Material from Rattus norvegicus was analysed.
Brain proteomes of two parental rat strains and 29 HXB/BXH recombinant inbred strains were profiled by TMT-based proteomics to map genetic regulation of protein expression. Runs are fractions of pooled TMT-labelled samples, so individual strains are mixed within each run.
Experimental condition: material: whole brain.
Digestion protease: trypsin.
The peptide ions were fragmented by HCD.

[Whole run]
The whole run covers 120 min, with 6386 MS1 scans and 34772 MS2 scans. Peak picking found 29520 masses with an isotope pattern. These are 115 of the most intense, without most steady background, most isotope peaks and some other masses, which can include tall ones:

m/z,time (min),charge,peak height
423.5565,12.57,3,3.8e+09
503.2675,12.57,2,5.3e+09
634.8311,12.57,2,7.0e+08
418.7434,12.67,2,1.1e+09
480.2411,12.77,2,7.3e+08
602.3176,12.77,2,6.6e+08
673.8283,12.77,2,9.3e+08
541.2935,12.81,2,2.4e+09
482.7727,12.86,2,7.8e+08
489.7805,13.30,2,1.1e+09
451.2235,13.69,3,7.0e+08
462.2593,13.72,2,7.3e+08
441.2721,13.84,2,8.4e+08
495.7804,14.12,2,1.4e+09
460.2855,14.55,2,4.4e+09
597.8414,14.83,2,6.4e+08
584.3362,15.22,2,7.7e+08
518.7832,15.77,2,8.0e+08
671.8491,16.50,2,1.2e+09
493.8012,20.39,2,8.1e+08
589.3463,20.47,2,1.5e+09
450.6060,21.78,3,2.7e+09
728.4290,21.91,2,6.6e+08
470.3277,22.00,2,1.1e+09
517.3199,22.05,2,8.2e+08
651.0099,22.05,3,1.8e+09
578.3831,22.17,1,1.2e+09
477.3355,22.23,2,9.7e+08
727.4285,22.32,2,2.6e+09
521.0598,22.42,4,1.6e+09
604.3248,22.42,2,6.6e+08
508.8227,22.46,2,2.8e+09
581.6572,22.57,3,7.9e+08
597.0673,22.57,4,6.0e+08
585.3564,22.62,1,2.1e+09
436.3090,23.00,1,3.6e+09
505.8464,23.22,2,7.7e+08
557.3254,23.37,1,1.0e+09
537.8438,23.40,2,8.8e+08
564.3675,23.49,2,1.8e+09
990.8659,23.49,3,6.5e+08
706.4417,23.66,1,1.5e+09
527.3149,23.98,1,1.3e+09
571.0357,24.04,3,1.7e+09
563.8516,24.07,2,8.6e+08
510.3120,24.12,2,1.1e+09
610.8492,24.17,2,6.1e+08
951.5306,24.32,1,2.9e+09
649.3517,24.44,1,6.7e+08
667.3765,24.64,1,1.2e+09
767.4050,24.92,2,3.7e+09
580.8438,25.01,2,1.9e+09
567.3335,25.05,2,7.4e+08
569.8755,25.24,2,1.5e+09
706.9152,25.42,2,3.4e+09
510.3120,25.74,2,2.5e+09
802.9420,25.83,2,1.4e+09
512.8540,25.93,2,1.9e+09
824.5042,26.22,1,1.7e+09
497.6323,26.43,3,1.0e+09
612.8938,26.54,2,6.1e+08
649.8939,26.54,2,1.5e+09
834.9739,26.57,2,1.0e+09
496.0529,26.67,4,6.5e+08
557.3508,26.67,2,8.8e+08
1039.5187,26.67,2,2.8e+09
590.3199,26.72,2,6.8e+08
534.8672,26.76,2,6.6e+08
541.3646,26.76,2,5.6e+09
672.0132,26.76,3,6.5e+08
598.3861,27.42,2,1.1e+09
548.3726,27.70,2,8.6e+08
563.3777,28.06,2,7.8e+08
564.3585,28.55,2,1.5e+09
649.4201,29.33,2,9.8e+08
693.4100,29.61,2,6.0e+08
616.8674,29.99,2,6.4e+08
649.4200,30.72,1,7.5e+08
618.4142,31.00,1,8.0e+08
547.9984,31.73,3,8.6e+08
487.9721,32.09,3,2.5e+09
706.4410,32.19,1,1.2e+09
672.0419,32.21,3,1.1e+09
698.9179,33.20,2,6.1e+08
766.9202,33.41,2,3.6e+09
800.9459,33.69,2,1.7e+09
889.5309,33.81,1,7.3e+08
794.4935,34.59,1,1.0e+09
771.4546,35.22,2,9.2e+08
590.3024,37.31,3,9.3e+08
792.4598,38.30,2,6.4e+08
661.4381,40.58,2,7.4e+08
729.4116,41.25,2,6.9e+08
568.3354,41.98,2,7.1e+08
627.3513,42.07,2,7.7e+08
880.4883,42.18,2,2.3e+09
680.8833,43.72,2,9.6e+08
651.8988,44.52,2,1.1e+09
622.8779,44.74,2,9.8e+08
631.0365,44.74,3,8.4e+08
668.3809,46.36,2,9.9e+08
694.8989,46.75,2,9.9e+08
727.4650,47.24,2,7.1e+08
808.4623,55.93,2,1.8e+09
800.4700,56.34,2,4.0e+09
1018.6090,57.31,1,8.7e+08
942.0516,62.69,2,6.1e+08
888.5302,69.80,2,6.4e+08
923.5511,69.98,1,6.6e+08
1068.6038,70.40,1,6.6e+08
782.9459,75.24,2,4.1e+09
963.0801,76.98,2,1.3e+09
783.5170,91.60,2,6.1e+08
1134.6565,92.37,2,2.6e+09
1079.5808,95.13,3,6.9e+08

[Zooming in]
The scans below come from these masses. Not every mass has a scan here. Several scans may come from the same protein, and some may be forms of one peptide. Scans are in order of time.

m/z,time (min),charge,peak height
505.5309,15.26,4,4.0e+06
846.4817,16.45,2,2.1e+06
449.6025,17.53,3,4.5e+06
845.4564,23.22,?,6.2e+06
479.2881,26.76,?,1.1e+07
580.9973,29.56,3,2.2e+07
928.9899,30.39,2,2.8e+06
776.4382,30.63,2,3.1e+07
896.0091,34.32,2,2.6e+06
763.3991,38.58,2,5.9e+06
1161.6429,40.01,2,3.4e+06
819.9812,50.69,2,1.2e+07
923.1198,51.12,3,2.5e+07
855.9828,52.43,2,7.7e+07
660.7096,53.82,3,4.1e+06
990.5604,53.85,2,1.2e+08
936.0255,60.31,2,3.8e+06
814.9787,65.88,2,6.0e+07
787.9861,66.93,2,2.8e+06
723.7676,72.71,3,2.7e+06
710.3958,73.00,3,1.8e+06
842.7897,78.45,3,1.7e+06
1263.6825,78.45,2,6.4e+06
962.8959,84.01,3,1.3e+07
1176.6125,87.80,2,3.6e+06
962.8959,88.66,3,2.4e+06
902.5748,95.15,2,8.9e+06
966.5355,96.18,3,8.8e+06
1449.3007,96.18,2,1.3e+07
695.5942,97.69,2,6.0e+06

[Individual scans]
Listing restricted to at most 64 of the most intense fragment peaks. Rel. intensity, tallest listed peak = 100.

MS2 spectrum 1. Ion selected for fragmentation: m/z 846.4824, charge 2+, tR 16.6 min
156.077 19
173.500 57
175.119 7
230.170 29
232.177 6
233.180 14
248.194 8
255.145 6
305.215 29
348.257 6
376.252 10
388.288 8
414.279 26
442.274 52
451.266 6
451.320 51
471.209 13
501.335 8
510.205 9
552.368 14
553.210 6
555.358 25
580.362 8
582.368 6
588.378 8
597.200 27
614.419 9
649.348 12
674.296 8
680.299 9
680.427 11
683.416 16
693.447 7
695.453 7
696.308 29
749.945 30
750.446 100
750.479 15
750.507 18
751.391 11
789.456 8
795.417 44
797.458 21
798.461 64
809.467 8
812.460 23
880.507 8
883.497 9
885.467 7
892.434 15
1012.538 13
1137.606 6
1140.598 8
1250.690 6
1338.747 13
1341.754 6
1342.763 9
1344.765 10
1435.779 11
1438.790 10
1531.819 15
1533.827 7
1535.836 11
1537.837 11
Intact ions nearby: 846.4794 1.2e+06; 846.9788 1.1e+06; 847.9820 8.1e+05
Leading candidate: (tmtpro)-HLQEAEQTK(tmtpro)
Confidence: 0.99
Next best: none close
Ion assignments:
442.274	b1
451.320	y1
305.215	tag ion
414.279	a1
555.358	b2
812.460	b4
683.416	b3
552.368	y2
1012.538	b6
680.427	y3
883.497	b5
880.507	y5
809.467	y4
1140.598	b7
1137.606	y7
1250.690	y8

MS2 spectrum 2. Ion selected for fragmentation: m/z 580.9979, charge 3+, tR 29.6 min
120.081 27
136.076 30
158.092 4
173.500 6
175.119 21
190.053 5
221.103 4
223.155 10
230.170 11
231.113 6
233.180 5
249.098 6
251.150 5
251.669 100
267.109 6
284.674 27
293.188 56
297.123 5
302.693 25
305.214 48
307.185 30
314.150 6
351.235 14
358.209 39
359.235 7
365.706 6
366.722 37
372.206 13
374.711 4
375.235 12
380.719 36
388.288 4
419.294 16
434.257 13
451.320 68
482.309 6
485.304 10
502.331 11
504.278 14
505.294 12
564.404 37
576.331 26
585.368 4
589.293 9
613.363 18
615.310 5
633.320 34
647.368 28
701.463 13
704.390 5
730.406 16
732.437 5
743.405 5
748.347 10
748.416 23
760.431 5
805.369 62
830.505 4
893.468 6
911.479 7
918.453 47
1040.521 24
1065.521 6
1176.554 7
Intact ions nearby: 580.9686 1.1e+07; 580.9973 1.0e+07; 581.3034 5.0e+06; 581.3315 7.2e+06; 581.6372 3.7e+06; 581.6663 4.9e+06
Leading candidate: (tmtpro)-EAAATYEHIK(tmtpro)
Confidence: 0.99
Next best: none close
Ion assignments:
451.320	y1
305.214	tag ion
564.404	y2
136.076	immonium Y
647.368	b4
576.331	b3
1040.521	b7
748.416	b5
730.406	b5-H2O
351.235	y3++
701.463	y3
434.257	b1
505.294	b2
589.293	b8++
911.479	b6
893.468	b6-H2O
830.505	y4

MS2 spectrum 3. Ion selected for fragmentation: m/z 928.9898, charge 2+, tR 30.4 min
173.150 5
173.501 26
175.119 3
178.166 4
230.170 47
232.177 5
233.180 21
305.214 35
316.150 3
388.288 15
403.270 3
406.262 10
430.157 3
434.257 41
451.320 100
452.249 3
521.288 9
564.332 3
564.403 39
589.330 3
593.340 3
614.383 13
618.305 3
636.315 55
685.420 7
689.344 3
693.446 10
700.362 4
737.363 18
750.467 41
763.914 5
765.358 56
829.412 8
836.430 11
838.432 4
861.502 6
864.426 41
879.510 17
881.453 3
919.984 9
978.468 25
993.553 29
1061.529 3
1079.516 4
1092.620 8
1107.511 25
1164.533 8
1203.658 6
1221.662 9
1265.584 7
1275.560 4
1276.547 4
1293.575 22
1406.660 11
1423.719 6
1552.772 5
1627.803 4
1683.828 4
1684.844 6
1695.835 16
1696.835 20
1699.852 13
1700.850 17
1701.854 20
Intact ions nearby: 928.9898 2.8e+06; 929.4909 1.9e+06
Leading candidate: (tmtpro)-ESDEVNEGELK(tmtpro)
Confidence: 0.99
Next best: none close
Ion assignments:
451.320	y1
765.358	b4
636.315	b3
864.426	b5
750.467	y4
434.257	b1
564.403	y2
305.214	tag ion
993.553	y6
1107.511	b7
978.468	b6
1293.575	b9
737.363	a4
879.510	y5
836.430	a5
1406.660	b10
693.446	y3
406.262	a1
1221.662	y8
521.288	b2
919.984	parent-H2O++
1164.533	b8
1092.620	y7
1265.584	a9
1203.658	y8-H2O
1423.719	y10
861.502	y5-H2O
1079.516	a7
1275.560	b9-H2O
1276.547	b9-NH3
618.305	b3-H2O
430.157	internal NEGE

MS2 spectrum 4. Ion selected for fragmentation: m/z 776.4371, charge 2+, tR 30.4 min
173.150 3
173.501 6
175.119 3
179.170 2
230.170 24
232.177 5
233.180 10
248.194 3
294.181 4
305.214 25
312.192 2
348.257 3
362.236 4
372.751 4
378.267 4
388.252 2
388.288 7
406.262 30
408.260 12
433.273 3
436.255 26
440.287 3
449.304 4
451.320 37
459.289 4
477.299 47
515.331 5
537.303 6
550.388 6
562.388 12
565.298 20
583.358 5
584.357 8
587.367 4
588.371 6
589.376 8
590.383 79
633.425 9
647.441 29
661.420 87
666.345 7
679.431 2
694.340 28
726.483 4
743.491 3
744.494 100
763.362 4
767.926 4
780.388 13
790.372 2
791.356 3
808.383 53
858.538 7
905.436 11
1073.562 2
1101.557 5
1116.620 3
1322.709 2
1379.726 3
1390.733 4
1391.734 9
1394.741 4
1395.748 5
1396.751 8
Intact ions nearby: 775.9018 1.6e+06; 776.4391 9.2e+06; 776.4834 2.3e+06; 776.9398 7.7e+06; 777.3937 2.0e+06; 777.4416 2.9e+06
Leading candidate: (tmtpro)-MEENPPVK(tmtpro)
Confidence: 0.99
Next best: none close
Ion assignments:
744.494	y4
808.383	b4
451.320	y1
647.441	y3
694.340	b3
436.255	b1
305.214	tag ion
565.298	b2
780.388	a4
408.260	a1
905.436	b5
666.345	a3
858.538	y5
537.303	a2
550.388	y2
1101.557	b7
726.483	y4-H2O
767.926	parent-NH3++
294.181	internal PPV
372.751	y4++
791.356	b4-NH3
1116.620	y7
790.372	b4-H2O
1073.562	a7

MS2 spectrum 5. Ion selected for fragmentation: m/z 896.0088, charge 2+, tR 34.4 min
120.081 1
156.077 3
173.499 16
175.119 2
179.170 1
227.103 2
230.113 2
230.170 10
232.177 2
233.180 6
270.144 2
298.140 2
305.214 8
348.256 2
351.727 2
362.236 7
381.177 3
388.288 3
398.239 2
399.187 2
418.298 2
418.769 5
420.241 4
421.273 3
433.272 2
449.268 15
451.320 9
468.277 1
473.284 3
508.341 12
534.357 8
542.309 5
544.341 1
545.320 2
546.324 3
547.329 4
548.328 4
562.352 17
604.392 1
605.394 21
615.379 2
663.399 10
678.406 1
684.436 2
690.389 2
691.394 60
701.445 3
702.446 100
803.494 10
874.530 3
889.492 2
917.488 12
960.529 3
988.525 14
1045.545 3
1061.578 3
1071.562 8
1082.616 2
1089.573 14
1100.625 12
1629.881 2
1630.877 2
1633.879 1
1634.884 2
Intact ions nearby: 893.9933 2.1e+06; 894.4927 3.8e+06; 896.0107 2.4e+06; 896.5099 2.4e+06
Leading candidate: (tmtpro)-GSLEPEATPPGK(tmtpro)
Confidence: 0.99
Next best: none close
Ion assignments:
702.446	y4
691.394	b4
605.394	y3
562.352	b3
449.268	b2
1089.573	b8
988.525	b7
917.488	b6
1100.625	y8
508.341	y2
663.399	a4
803.494	y5
451.320	y1
1071.562	b8-H2O
305.214	tag ion
534.357	a3
362.236	b1
542.309	y8-NH3++
874.530	y6
1061.578	a8
421.273	a2
960.529	a7
1082.616	y8-H2O
227.103	internal EP
270.144	internal ATP
889.492	a6
399.187	internal PEAT
684.436	y4-H2O
298.140	internal PEA
544.341	b3-H2O

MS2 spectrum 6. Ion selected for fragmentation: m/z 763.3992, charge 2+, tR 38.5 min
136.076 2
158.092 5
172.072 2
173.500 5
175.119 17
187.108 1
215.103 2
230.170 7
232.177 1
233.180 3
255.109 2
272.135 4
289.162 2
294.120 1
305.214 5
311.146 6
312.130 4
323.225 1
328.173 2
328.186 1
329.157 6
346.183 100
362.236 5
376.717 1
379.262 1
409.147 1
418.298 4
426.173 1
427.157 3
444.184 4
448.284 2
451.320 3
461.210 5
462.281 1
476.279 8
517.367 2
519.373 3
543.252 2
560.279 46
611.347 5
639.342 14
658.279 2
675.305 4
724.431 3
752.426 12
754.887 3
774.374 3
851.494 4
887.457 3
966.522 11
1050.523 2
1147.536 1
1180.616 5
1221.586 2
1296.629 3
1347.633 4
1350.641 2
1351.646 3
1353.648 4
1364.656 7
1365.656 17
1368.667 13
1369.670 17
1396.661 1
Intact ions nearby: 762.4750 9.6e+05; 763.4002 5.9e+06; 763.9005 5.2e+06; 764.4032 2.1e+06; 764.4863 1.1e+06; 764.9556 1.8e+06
Leading candidate: (tmtpro)-GNYLVDVDGNR
Confidence: 0.99
Next best: none close
Ion assignments:
346.183	y3
560.279	y5
175.119	y1
639.342	b3
752.426	b4
966.522	b6
476.279	b2
329.157	y3-NH3
611.347	a3
305.214	tag ion
1180.616	b8
362.236	b1
461.210	y4
158.092	y1-NH3
675.305	y6
444.184	y4-NH3
851.494	b5
272.135	y2-NH3
754.887	parent-NH3++
887.457	y8
774.374	y7
724.431	a4
543.252	y5-NH3
289.162	y2
328.173	y3-H2O
1050.523	y9
658.279	y6-NH3
136.076	immonium Y
215.103	internal VD
448.284	a2
172.072	internal GN
187.108	internal VD-CO
328.186	internal LVD
1147.536	y10-NH3

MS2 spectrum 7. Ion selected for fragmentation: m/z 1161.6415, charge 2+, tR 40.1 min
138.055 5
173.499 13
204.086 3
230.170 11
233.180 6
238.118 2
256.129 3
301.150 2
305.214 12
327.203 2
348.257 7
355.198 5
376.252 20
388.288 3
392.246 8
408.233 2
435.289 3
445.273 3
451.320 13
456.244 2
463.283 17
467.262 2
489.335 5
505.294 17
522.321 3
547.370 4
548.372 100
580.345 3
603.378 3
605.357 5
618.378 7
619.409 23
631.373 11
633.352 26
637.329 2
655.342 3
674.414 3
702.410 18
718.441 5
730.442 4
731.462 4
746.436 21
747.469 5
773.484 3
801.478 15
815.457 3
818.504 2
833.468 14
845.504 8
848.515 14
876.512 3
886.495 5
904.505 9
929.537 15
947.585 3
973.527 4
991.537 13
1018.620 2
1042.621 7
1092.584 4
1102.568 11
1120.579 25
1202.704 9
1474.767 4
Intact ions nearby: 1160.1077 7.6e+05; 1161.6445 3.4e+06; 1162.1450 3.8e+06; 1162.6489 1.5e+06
Leading candidate: (tmtpro)-AEQLSASEPSAVTQAPK(tmtpro)
Confidence: 0.99
Next best: none close
Ion assignments:
548.372	y2
633.352	b3
1120.579	b8
619.409	y3
746.436	b4
376.252	b1
505.294	b2
848.515	y5
833.468	b5
451.320	y1
991.537	b7
305.214	tag ion
1102.568	b8-H2O
904.505	b6
1202.704	y9
348.257	a1
355.198	internal PSAV
886.495	b6-H2O
605.357	a3
718.441	a4
747.469	y4
1474.767	b12
1092.584	a8
973.527	b7-H2O
730.442	y4-NH3
815.457	b5-H2O
256.129	internal PSA
947.585	y6
876.512	a6
301.150	internal TQA
1018.620	y7
456.244	internal PSAVT
238.118	internal PSA-H2O

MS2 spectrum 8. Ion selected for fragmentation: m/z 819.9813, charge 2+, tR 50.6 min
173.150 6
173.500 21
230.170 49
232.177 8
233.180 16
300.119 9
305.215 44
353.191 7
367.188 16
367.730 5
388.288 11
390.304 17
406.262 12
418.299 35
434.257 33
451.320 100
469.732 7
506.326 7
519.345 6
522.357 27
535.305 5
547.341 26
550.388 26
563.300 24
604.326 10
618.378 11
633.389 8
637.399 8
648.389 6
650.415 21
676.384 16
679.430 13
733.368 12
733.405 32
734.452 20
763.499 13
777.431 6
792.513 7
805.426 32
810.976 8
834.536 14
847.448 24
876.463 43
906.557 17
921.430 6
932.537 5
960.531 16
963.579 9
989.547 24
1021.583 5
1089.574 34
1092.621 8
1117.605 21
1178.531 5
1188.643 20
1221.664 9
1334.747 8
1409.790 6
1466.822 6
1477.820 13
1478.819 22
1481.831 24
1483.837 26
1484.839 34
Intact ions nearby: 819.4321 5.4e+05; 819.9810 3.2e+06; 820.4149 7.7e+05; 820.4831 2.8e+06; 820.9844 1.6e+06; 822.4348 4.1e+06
Leading candidate: (tmtpro)-EELEALQAK(tmtpro)
Confidence: 0.99
Next best: none close
Ion assignments:
451.320	y1
305.215	tag ion
876.463	b5
434.257	b1
805.426	b4
522.357	y2
989.547	b6
563.300	b2
1117.605	b7
650.415	y3
1188.643	b8
676.384	b3
834.536	y5
763.499	y4
406.262	a1
963.579	y6
633.389	y3-NH3
810.976	parent-H2O++
648.389	a3
777.431	a4
535.305	a2

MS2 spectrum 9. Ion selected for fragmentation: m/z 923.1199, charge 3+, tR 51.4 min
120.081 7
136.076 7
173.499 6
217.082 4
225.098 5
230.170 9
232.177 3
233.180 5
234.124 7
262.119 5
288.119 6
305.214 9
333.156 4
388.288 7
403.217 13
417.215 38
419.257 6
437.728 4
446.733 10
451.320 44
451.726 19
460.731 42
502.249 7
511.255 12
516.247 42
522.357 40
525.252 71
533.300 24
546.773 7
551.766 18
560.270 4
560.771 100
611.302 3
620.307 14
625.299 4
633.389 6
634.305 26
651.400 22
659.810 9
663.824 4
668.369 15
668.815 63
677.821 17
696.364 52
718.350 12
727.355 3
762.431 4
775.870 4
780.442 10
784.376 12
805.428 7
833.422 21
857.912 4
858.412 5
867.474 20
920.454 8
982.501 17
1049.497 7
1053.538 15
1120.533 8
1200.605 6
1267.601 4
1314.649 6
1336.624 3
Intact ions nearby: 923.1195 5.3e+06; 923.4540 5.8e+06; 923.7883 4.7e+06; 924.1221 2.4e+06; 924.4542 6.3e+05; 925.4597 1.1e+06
Leading candidate: (tmtpro)-NNYHSEAFSVNFADSEEAK(tmtpro)
Confidence: 0.99
Next best: none close
Ion assignments:
560.771	b7++
525.252	b6++
668.815	b9-H2O++
696.364	b3
451.320	y1
516.247	b6-H2O++
460.731	b5++
522.357	y2
417.215	b4++
634.305	b8++
533.300	b2
651.400	y3
833.422	b4
867.474	y5
451.726	b5-H2O++
551.766	b7-H2O++
677.821	b9++
982.501	y6
1053.538	y7
668.369	a3
784.376	b11++
718.350	b10-H2O++
780.442	y4
305.214	tag ion
1120.533	b7
920.454	b5
234.124	internal NF-CO
136.076	immonium Y
1049.497	b6
805.428	a4
120.081	immonium F
1200.605	y8
1314.649	y9
419.257	b1
288.119	internal SEA
633.389	y3-H2O
262.119	internal NF
858.412	b12++ isotope
225.098	internal HS
625.299	b8-H2O++
217.082	internal SE
333.156	internal NFA
775.870	b11-NH3++
857.912	b12++
1267.601	b8
762.431	y4-H2O
727.355	b10++
1336.624	b9-H2O

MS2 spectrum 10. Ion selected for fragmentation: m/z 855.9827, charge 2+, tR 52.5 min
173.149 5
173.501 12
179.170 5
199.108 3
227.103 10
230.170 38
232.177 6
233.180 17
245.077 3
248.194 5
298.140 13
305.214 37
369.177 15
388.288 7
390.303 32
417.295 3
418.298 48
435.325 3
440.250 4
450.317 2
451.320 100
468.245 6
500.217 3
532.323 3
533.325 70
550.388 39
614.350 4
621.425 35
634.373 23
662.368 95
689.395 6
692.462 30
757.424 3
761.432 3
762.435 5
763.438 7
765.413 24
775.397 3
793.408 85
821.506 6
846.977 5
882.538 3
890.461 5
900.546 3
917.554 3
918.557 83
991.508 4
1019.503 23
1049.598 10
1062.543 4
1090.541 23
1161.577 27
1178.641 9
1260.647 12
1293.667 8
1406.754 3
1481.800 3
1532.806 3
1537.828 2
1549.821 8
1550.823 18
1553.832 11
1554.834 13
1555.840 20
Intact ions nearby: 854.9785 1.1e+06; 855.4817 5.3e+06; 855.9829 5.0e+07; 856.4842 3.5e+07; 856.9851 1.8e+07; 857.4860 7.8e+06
Leading candidate: (tmtpro)-IDEMPEAAVK(tmtpro)
Confidence: 0.99
Next best: none close
Ion assignments:
451.320	y1
662.368	b3
793.408	b4
918.557	y6
533.325	b2
418.298	b1
550.388	y2
305.214	tag ion
621.425	y3
390.303	a1
692.462	y4
1161.577	b8
765.413	a4
1090.541	b7
634.373	a3
1019.503	b6
369.177	internal PEAA
298.140	internal PEA
1260.647	b9
227.103	internal PE
1049.598	y7
1178.641	y8
1293.667	y9
821.506	y5
468.245	internal PEAAV
846.977	parent-H2O++
890.461	b5
1062.543	a7
991.508	a6
900.546	y6-H2O
245.077	internal DE
199.108	internal PE-CO
775.397	b4-H2O

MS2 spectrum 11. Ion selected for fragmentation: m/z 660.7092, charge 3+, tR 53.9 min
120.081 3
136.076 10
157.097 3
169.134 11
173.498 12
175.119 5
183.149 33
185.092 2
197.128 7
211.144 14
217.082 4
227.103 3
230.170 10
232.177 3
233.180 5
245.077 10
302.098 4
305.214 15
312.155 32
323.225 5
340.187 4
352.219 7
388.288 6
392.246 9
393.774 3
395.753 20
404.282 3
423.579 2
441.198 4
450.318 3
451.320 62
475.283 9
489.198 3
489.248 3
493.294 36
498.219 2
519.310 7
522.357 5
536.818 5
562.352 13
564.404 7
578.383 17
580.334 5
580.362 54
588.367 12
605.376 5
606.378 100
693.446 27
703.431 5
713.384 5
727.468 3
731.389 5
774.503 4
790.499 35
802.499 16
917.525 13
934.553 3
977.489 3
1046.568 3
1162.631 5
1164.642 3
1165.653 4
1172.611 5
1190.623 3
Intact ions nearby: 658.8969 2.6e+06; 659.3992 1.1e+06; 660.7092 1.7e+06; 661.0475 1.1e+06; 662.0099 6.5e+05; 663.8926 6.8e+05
Leading candidate: (tmtpro)-STLPVDEGSPLEK(tmtpro)
Confidence: 0.99
Next best: none close
Ion assignments:
606.378	b3
451.320	y1
580.362	y2
493.294	b2
790.499	y4
183.149	internal LP-CO
312.155	internal PVD
693.446	y3
395.753	y4++
578.383	a3
802.499	b5
305.214	tag ion
211.144	internal LP
917.525	b6
562.352	y2-H2O
588.367	b3-H2O
169.134	internal PV-CO
245.077	internal DE
392.246	b1
475.283	b2-H2O
197.128	internal PV
1172.611	b9-H2O
1162.631	a9
703.431	b4
441.198	internal PVDE
774.503	a5
302.098	internal DEG
340.187	internal PLE
217.082	internal DE-CO
1046.568	b7
1190.623	b9
934.553	y6
157.097	internal SP-CO
498.219	internal PVDEG
185.092	internal SP

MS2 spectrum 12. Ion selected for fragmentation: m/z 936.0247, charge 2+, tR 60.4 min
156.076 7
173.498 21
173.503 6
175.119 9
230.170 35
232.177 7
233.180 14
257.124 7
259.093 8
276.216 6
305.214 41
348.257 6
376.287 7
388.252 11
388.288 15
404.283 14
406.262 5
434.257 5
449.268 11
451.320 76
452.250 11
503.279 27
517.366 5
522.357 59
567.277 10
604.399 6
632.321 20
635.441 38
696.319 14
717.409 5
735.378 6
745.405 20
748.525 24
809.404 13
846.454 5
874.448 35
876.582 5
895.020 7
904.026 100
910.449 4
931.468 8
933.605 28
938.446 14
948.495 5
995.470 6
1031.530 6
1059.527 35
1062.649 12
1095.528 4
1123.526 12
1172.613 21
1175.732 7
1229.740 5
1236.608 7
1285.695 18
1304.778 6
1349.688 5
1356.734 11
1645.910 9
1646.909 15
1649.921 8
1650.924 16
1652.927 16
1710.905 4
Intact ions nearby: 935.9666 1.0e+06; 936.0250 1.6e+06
Leading candidate: (tmtpro)-M(ox)DELEGQLLAK(tmtpro)
Confidence: 0.99
Next best: none close
Ion assignments:
904.026	parent-CH4SO++
451.320	y1
522.357	y2
305.214	tag ion
635.441	y3
1059.527	b7-CH4SO
874.448	b5-CH4SO
933.605	y6
503.279	b2-CH4SO
748.525	y4
1172.613	b8-CH4SO
745.405	b4-CH4SO
632.321	b3-CH4SO
1285.695	b9-CH4SO
696.319	b3
938.446	b5
809.404	b4
1062.649	y7
1123.526	b7
452.250	b1
1356.734	b10-CH4SO
567.277	b2
931.468	b6-CH4SO
1175.732	y8
1236.608	b8
1304.778	y9
995.470	b6
876.582	y5
1349.688	b9
910.449	a5
1095.528	a7

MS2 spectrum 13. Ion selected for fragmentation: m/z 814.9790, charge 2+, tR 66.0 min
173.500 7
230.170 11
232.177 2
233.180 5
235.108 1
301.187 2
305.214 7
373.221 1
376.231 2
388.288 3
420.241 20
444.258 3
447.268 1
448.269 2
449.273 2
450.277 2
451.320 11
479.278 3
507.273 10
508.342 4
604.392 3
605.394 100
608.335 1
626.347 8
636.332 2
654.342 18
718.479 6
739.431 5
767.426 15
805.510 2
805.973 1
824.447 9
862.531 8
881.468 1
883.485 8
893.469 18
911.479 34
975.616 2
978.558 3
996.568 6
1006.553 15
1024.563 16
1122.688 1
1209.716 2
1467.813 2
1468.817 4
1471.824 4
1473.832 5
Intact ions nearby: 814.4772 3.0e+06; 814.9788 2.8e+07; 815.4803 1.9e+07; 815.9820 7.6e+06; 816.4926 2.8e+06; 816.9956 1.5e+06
Leading candidate: (tmtpro)-DSFLGSIPGK(tmtpro)
Confidence: 0.99
Next best: none close
Ion assignments:
605.394	y3
911.479	b6
420.241	b1
893.469	b6-H2O
654.342	b3
1024.563	b7
767.426	b4
1006.553	b7-H2O
451.320	y1
507.273	b2
824.447	b5
883.485	a6
626.347	a3
862.531	y6
305.214	tag ion
996.568	a7
718.479	y4
739.431	a4
508.342	y2
479.278	a2
636.332	b3-H2O
975.616	y7
805.510	y5
1209.716	y9
805.973	parent-H2O++
235.108	internal SF
1122.688	y8

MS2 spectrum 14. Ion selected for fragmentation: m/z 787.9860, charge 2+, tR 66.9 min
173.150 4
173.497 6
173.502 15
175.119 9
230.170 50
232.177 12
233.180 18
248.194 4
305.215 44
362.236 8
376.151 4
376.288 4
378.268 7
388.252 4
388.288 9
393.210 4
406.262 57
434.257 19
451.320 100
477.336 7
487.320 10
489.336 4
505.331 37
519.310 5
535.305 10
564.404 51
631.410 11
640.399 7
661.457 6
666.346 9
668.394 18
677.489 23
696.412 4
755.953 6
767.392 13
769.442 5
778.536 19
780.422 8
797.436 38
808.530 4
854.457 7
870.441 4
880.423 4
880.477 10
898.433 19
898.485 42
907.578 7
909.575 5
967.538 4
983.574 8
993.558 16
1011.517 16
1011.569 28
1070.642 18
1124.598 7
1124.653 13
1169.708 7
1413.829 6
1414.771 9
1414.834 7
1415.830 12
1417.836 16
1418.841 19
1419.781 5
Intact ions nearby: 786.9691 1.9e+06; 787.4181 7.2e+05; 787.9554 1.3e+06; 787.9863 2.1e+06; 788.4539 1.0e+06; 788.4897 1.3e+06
Leading candidate: (tmtpro)-TVYETLLK(tmtpro)
Confidence: 0.99
Next best: none close
Ion assignments:
451.320	y1
406.262	b1
564.404	y2
305.215	tag ion
898.485	b5
797.436	b4
505.331	b2
1011.569	b6
677.489	y3
778.536	y4
668.394	b3
1070.642	y6
993.558	b6-H2O
1124.653	b7
880.477	b5-H2O
487.320	b2-H2O
983.574	a6
640.399	a3
907.578	y5
1169.708	y7
378.268	a1
477.336	a2
769.442	a4

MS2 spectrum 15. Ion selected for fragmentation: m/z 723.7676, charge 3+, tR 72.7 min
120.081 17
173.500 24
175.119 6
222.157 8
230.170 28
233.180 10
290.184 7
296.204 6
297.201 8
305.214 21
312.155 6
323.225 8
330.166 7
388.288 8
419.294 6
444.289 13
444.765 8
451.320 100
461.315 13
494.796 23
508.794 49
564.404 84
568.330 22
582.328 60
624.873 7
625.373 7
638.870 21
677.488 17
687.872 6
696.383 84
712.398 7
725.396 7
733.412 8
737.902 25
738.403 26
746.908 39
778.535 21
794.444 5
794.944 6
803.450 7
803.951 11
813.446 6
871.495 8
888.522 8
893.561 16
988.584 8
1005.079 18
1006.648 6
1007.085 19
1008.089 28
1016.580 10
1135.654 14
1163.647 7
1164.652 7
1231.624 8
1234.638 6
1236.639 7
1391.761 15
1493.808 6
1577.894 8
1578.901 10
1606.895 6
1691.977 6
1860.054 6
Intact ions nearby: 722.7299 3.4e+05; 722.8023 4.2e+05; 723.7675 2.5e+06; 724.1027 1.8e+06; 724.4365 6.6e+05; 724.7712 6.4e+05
Leading candidate: (tmtpro)-RPTTQQFIDTIIK(tmtpro)
Confidence: 0.99
Next best: none close
Ion assignments:
451.320	y1
696.383	b9++
564.404	y2
582.328	b7++
508.794	b6++
746.908	b10++
738.403	b10-H2O++ isotope
737.902	b10-H2O++
778.535	y4
305.214	tag ion
638.870	b8++
677.488	y3
120.081	immonium F
893.561	y5
1391.761	b9
1135.654	a7
461.315	b1
803.951	b11++ isotope
1016.580	b6
888.522	b5
988.584	a6
444.765	b5++
871.495	b5-NH3
803.450	b11++
1164.652	b7 isotope
330.166	internal IDT
1163.647	b7
312.155	internal IDT-H2O
794.944	b11-NH3++
687.872	b9-NH3++
1006.648	y6
794.444	b11-H2O++

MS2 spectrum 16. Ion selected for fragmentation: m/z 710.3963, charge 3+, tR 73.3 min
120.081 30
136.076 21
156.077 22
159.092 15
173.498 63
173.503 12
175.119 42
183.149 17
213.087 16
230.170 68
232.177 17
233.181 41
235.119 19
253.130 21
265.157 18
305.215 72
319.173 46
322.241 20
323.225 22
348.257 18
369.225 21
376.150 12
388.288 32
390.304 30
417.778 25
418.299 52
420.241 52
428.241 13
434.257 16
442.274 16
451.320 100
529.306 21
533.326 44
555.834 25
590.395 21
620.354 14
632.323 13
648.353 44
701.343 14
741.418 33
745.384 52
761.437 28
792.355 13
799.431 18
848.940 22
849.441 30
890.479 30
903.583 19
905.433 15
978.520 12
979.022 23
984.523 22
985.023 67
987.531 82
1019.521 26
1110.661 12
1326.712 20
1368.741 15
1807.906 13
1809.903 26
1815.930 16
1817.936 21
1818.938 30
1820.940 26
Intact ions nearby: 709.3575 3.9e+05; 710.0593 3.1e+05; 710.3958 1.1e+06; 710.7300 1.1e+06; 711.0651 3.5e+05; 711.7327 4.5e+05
Leading candidate: (tmtpro)-LDDIEEFENIRK(tmtpro)
Confidence: 0.99
Next best: none close
Ion assignments:
451.320	y1
305.215	tag ion
418.299	b1
533.326	b2
648.353	b3
741.418	y9++
120.081	immonium F
890.479	b5
390.304	a1
761.437	b4
1019.521	b6
555.834	y6++
417.778	y4++
590.395	y2-NH3
1368.741	y8
620.354	y7++
1110.661	y6

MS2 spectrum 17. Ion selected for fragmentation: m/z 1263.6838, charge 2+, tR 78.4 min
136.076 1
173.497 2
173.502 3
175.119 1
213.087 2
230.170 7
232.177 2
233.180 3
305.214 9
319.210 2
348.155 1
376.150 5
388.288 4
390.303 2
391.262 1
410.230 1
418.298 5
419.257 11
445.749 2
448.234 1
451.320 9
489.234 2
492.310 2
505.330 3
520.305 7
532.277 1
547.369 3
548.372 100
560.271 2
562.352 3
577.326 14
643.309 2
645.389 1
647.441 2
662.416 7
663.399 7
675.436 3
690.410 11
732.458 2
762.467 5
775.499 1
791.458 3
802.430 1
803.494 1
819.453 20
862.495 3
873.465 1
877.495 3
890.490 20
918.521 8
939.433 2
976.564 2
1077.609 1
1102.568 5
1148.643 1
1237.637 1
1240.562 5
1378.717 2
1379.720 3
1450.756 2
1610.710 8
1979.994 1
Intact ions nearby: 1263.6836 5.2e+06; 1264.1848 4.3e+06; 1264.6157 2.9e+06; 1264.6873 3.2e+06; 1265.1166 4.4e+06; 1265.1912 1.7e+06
Leading candidate: (tmtpro)-NTGIEAPDYLATVDVDPK(tmtpro)
Confidence: 0.99
Next best: none close
Ion assignments:
548.372	y2
890.490	b6
819.453	b5
577.326	b3
690.410	b4
419.257	b1
451.320	y1
305.214	tag ion
662.416	a4
663.399	y3
520.305	b2
1102.568	b8
376.150	internal PDY
762.467	y4
877.495	y5
791.458	a5
862.495	a6
1379.720	b10 isotope
492.310	a2
213.087	internal PD
489.234	internal PDYL
560.271	internal PDYLA
976.564	y6
1378.717	b10
645.389	y3-H2O
391.262	a1
136.076	immonium Y
873.465	b6-NH3
1077.609	y7
802.430	b5-NH3
1148.643	y8

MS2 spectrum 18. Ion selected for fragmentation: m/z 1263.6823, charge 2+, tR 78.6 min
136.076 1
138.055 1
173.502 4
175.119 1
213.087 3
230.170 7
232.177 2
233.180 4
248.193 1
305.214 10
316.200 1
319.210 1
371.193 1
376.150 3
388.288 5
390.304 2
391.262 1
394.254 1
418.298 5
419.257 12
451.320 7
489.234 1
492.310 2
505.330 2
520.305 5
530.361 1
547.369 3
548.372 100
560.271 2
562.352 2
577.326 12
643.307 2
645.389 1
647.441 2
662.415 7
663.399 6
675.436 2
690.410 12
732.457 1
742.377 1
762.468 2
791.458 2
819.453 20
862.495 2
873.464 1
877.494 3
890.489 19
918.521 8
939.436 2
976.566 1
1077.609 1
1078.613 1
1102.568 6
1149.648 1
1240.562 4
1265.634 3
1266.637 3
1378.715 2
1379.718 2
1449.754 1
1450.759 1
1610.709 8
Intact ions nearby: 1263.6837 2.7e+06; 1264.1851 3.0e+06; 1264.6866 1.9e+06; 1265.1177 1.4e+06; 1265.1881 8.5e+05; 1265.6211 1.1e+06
Same precursor as scan 17 and at about the same time. Shared peaks include scan 17's b10, y1, y2, y3, y4, y5, y6 and y7.
Leading candidate: (tmtpro)-NTGIEAPDYLATVDVDPK(tmtpro)
Confidence: 0.99
Next best: none close
Ion assignments:
548.372	y2
819.453	b5
890.489	b6
419.257	b1
690.410	b4
577.326	b3
305.214	tag ion
451.320	y1
662.415	a4
1102.568	b8
663.399	y3
520.305	b2
376.150	internal PDY
877.494	y5
213.087	internal PD
1266.637	b9 isotope
1265.634	b9
492.310	a2
762.468	y4
1379.718	b10 isotope
862.495	a6
791.458	a5
560.271	internal PDYLA
1378.715	b10
976.566	y6
1450.759	b11 isotope
489.234	internal PDYL
645.389	y3-H2O
391.262	a1
136.076	immonium Y
1078.613	y7 isotope
873.464	b6-NH3
1077.609	y7
371.193	internal GIEA
1449.754	b11
530.361	y2-H2O

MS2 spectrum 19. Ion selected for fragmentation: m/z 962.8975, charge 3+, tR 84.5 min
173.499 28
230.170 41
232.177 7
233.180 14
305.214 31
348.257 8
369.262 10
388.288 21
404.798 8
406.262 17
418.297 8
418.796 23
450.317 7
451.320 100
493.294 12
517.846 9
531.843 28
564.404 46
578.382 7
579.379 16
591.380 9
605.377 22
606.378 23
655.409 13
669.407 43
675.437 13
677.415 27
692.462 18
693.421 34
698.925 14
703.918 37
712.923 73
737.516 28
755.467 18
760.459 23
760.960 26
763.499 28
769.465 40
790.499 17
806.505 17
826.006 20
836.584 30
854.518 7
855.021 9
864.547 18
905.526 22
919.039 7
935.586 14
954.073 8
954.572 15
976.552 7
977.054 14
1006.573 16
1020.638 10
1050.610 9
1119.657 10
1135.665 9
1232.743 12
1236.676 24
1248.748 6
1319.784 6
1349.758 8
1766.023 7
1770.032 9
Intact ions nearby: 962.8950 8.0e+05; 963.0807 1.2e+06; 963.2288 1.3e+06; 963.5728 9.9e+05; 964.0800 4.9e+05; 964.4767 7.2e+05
Leading candidate: (tmtpro)-K(tmtpro)VPEFQSLIGEDATAQLK(tmtpro)
Confidence: 0.99
Next best: none close
Ion assignments:
451.320	y1
712.923	b7++
564.404	y2
669.407	b6++
769.465	b8++
703.918	b7-H2O++
305.214	tag ion
836.584	b2
531.843	b4++
737.516	b1
763.499	y4
760.960	b8-H2O++ isotope
1236.676	y9
418.796	b2++
760.459	b8-H2O++
605.377	b5++
826.006	b9++
864.547	y5
692.462	y3
977.054	b12++ isotope
935.586	y6
675.437	y3-NH3
369.262	b1++
1050.610	y7
855.021	b10++ isotope
1349.758	y10
854.518	b10++
919.039	b11++
976.552	b12++
1319.784	b6-H2O
Another precursor seems to contribute: (tmtpro)-TSIAIDTIINQK(tmtpro)/2 at m/z 963.08, with b2 493.294, y2 579.379, b3 606.378, b4 677.415, y3 693.421, b5 790.499, y4 806.505, b6 905.526, b7 1006.573, y6 1020.638, b8 1119.657, y7 1135.665, b9 1232.743, y8 1248.748

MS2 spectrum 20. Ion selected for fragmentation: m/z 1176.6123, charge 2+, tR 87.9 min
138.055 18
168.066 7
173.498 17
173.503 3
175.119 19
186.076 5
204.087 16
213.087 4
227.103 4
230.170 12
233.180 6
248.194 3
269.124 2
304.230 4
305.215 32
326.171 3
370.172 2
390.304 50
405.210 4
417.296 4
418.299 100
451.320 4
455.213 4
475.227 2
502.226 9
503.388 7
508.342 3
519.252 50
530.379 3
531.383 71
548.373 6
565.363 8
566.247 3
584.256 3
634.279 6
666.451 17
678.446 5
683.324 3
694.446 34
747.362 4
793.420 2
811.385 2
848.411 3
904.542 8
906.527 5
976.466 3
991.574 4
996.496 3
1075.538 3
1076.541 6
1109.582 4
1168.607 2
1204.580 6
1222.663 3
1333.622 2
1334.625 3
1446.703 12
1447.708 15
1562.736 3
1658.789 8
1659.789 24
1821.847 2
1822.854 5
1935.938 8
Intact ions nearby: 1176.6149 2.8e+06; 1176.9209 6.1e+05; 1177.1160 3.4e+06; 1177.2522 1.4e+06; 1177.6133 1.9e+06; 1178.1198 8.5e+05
Leading candidate: (tmtpro)-ILYPDLEEVQTLDNTER
Confidence: 0.99
Next best: none close
Ion assignments:
418.299	b1
531.383	b2
519.252	y4
390.304	a1
694.446	b3
305.215	tag ion
175.119	y1
666.451	a3
1447.708	y12 isotope
1446.703	y12
502.226	y4-NH3
1658.789	y14
503.388	a2
634.279	y5
1204.580	y10
906.527	b5
455.213	internal PDLE
405.210	y3
213.087	internal PD
747.362	y6
1075.538	y9
584.256	internal PDLEE
976.466	y8
683.324	internal PDLEEV
326.171	internal PDL
848.411	y7
1334.625	y11 isotope
1821.847	y15
1333.622	y11

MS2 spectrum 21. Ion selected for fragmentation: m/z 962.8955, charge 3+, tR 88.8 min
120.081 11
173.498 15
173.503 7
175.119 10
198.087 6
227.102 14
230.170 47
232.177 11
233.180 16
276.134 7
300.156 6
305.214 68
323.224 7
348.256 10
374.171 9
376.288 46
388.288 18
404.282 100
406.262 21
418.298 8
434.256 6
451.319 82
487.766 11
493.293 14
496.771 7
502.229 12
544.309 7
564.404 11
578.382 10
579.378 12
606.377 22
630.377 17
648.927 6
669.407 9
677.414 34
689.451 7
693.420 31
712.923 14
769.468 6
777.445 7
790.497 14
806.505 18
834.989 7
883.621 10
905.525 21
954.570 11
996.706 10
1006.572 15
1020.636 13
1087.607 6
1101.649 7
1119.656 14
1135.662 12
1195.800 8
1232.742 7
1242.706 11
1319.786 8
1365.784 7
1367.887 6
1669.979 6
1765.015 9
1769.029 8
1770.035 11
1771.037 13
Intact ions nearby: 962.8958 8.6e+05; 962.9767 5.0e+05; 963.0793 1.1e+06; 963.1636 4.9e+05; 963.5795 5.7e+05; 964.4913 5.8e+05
Leading candidate: (tmtpro)-VPEFQSLIGEDATAQLK(tmtpro)K(tmtpro)
Confidence: 0.99
Next best: none close
Ion assignments:
404.282	b1
451.319	y1
305.214	tag ion
376.288	a1
630.377	b3
502.229	internal PEFQ
120.081	immonium F
883.621	y2
996.706	y3
374.171	internal PEF
1195.800	y5
834.989	y10++
777.445	b4
1087.607	b7-H2O
1367.887	y7
648.927	y6++
300.156	internal IGE
Another precursor seems to contribute: (tmtpro)-TSIAIDTIINQK(tmtpro)/2 at m/z 963.08, with b2 493.293, y2 579.378, b3 606.377, b4 677.414, y3 693.420, b5 790.497, y4 806.505, b6 905.525, b7 1006.572, y6 1020.636, b8 1119.656, y7 1135.662, b9 1232.742, y9 1319.786

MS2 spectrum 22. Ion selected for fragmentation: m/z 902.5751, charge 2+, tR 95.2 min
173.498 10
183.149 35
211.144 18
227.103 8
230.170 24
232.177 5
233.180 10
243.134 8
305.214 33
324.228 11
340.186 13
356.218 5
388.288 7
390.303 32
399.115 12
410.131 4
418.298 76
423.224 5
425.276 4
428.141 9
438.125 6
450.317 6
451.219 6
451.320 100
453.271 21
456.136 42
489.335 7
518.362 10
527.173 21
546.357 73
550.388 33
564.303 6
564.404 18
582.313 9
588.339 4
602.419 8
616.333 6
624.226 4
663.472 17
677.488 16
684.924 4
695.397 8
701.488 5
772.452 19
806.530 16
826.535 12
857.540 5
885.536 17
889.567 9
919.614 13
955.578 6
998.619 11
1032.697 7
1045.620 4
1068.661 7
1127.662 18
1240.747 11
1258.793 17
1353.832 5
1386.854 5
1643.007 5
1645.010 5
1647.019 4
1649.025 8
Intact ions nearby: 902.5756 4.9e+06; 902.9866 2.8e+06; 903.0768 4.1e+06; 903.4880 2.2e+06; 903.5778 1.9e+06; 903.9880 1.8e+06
Leading candidate: (tmtpro)-IQPEILELIK(tmtpro)
Confidence: 0.99
Next best: none close
Ion assignments:
451.320	y1
418.298	b1
546.357	b2
305.214	tag ion
390.303	a1
453.271	internal PEIL
772.452	b4
1127.662	b7
564.404	y2
885.536	b5
1258.793	y8
677.488	y3
806.530	y4
919.614	y5
340.186	internal PEI
1240.747	b8
998.619	b6
518.362	a2
582.313	internal PEILE
227.103	internal PE
695.397	internal PEILEL
243.134	internal EI
1032.697	y6
857.540	a5
356.218	internal EIL
1353.832	b9
1386.854	y9
684.924	y9-H2O++

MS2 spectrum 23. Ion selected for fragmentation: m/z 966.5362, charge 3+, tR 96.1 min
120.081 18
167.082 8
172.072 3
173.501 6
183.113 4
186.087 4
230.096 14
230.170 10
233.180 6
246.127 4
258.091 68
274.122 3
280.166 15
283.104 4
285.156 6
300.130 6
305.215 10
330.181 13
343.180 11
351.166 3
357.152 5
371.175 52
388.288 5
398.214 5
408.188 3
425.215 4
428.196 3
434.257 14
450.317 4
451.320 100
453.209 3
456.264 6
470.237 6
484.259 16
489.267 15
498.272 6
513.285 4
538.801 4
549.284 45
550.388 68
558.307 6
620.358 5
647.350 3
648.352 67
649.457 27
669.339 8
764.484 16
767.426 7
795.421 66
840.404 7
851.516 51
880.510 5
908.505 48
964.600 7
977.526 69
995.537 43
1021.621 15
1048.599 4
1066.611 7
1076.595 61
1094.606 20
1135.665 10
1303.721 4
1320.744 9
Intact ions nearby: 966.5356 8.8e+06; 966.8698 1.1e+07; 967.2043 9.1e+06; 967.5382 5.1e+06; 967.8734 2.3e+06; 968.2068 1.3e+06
Leading candidate: (tmtpro)-EDVFLSVPC(cam)ILGQNGISDVVK(tmtpro)
Confidence: 0.99
Next best: none close
Ion assignments:
451.320	y1
977.526	b6-H2O
258.091	internal PC(cam)
550.388	y2
648.352	b3
795.421	b4
1076.595	b7-H2O
371.175	internal PC(cam)I
851.516	y5
908.505	b5
549.284	b2
995.537	b6
649.457	y3
1094.606	b7
120.081	immonium F
484.259	internal PC(cam)IL
764.484	y4
1021.621	y7
434.257	b1
230.096	internal PC(cam)-CO
1135.665	y8
305.215	tag ion
1320.744	y10
669.339	internal PC(cam)ILGQ
767.426	a4
1066.611	a7
964.600	y6
285.156	internal NGI
300.130	internal GQN
620.358	a3
880.510	a5
357.152	internal GQNG
246.127	internal C(cam)I-CO
186.087	internal GQ
1303.721	y10-NH3
172.072	internal NG
274.122	internal C(cam)I

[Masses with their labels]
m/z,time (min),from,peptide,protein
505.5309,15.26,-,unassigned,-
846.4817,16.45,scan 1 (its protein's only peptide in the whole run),(tmtpro)-HLQEAEQTK(tmtpro),Ipo9 (rests on one peptide)
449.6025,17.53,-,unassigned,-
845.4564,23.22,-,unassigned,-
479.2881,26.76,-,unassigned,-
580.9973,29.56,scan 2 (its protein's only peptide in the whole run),(tmtpro)-EAAATYEHIK(tmtpro),Dhrs11 (rests on one peptide)
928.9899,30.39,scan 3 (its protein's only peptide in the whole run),(tmtpro)-ESDEVNEGELK(tmtpro),Trpc6 (rests on one peptide)
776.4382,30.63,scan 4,(tmtpro)-MEENPPVK(tmtpro),Vcan
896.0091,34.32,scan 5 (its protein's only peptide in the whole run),(tmtpro)-GSLEPEATPPGK(tmtpro),Mpnd (rests on one peptide)
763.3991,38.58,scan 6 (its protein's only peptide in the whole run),(tmtpro)-GNYLVDVDGNR,Abat (rests on one peptide)
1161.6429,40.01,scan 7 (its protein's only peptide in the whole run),(tmtpro)-AEQLSASEPSAVTQAPK(tmtpro),Parg (rests on one peptide)
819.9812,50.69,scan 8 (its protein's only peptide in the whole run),(tmtpro)-EELEALQAK(tmtpro),Ext2 (rests on one peptide)
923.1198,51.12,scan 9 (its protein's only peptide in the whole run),(tmtpro)-NNYHSEAFSVNFADSEEAK(tmtpro),Serpina1 (rests on one peptide)
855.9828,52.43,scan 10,(tmtpro)-IDEMPEAAVK(tmtpro),Hdgf
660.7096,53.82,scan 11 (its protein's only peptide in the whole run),(tmtpro)-STLPVDEGSPLEK(tmtpro),Map4 (rests on one peptide)
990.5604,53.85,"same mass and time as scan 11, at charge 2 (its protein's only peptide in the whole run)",(tmtpro)-STLPVDEGSPLEK(tmtpro),Map4 (rests on one peptide)
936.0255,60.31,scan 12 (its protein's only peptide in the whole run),(tmtpro)-M(ox)DELEGQLLAK(tmtpro),Nptxr (rests on one peptide)
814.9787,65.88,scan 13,(tmtpro)-DSFLGSIPGK(tmtpro),Iars2
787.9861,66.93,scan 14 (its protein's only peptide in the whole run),(tmtpro)-TVYETLLK(tmtpro),Wdr17 (rests on one peptide)
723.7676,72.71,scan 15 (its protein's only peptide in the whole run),(tmtpro)-RPTTQQFIDTIIK(tmtpro),Brinp1 (rests on one peptide)
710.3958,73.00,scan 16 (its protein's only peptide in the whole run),(tmtpro)-LDDIEEFENIRK(tmtpro),Cdc26 (rests on one peptide)
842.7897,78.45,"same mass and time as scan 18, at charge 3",(tmtpro)-NTGIEAPDYLATVDVDPK(tmtpro),Selenbp1
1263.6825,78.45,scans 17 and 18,(tmtpro)-NTGIEAPDYLATVDVDPK(tmtpro),Selenbp1
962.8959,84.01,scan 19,(tmtpro)-K(tmtpro)VPEFQSLIGEDATAQLK(tmtpro),Mpi
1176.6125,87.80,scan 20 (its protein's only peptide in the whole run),(tmtpro)-ILYPDLEEVQTLDNTER,Dut (rests on one peptide)
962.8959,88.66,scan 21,(tmtpro)-VPEFQSLIGEDATAQLK(tmtpro)K(tmtpro),Mpi
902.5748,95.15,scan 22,(tmtpro)-IQPEILELIK(tmtpro),Elmo1
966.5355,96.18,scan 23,(tmtpro)-EDVFLSVPC(cam)ILGQNGISDVVK(tmtpro),Ldha
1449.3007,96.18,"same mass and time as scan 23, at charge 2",(tmtpro)-EDVFLSVPC(cam)ILGQNGISDVVK(tmtpro),Ldha
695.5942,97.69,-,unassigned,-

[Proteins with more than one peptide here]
- Scans 19 and 21: 2 peptides of Mannose-6-phosphate isomerase (Mpi, Q68FX1). These scans cover residues 163-181 of its 423 residues.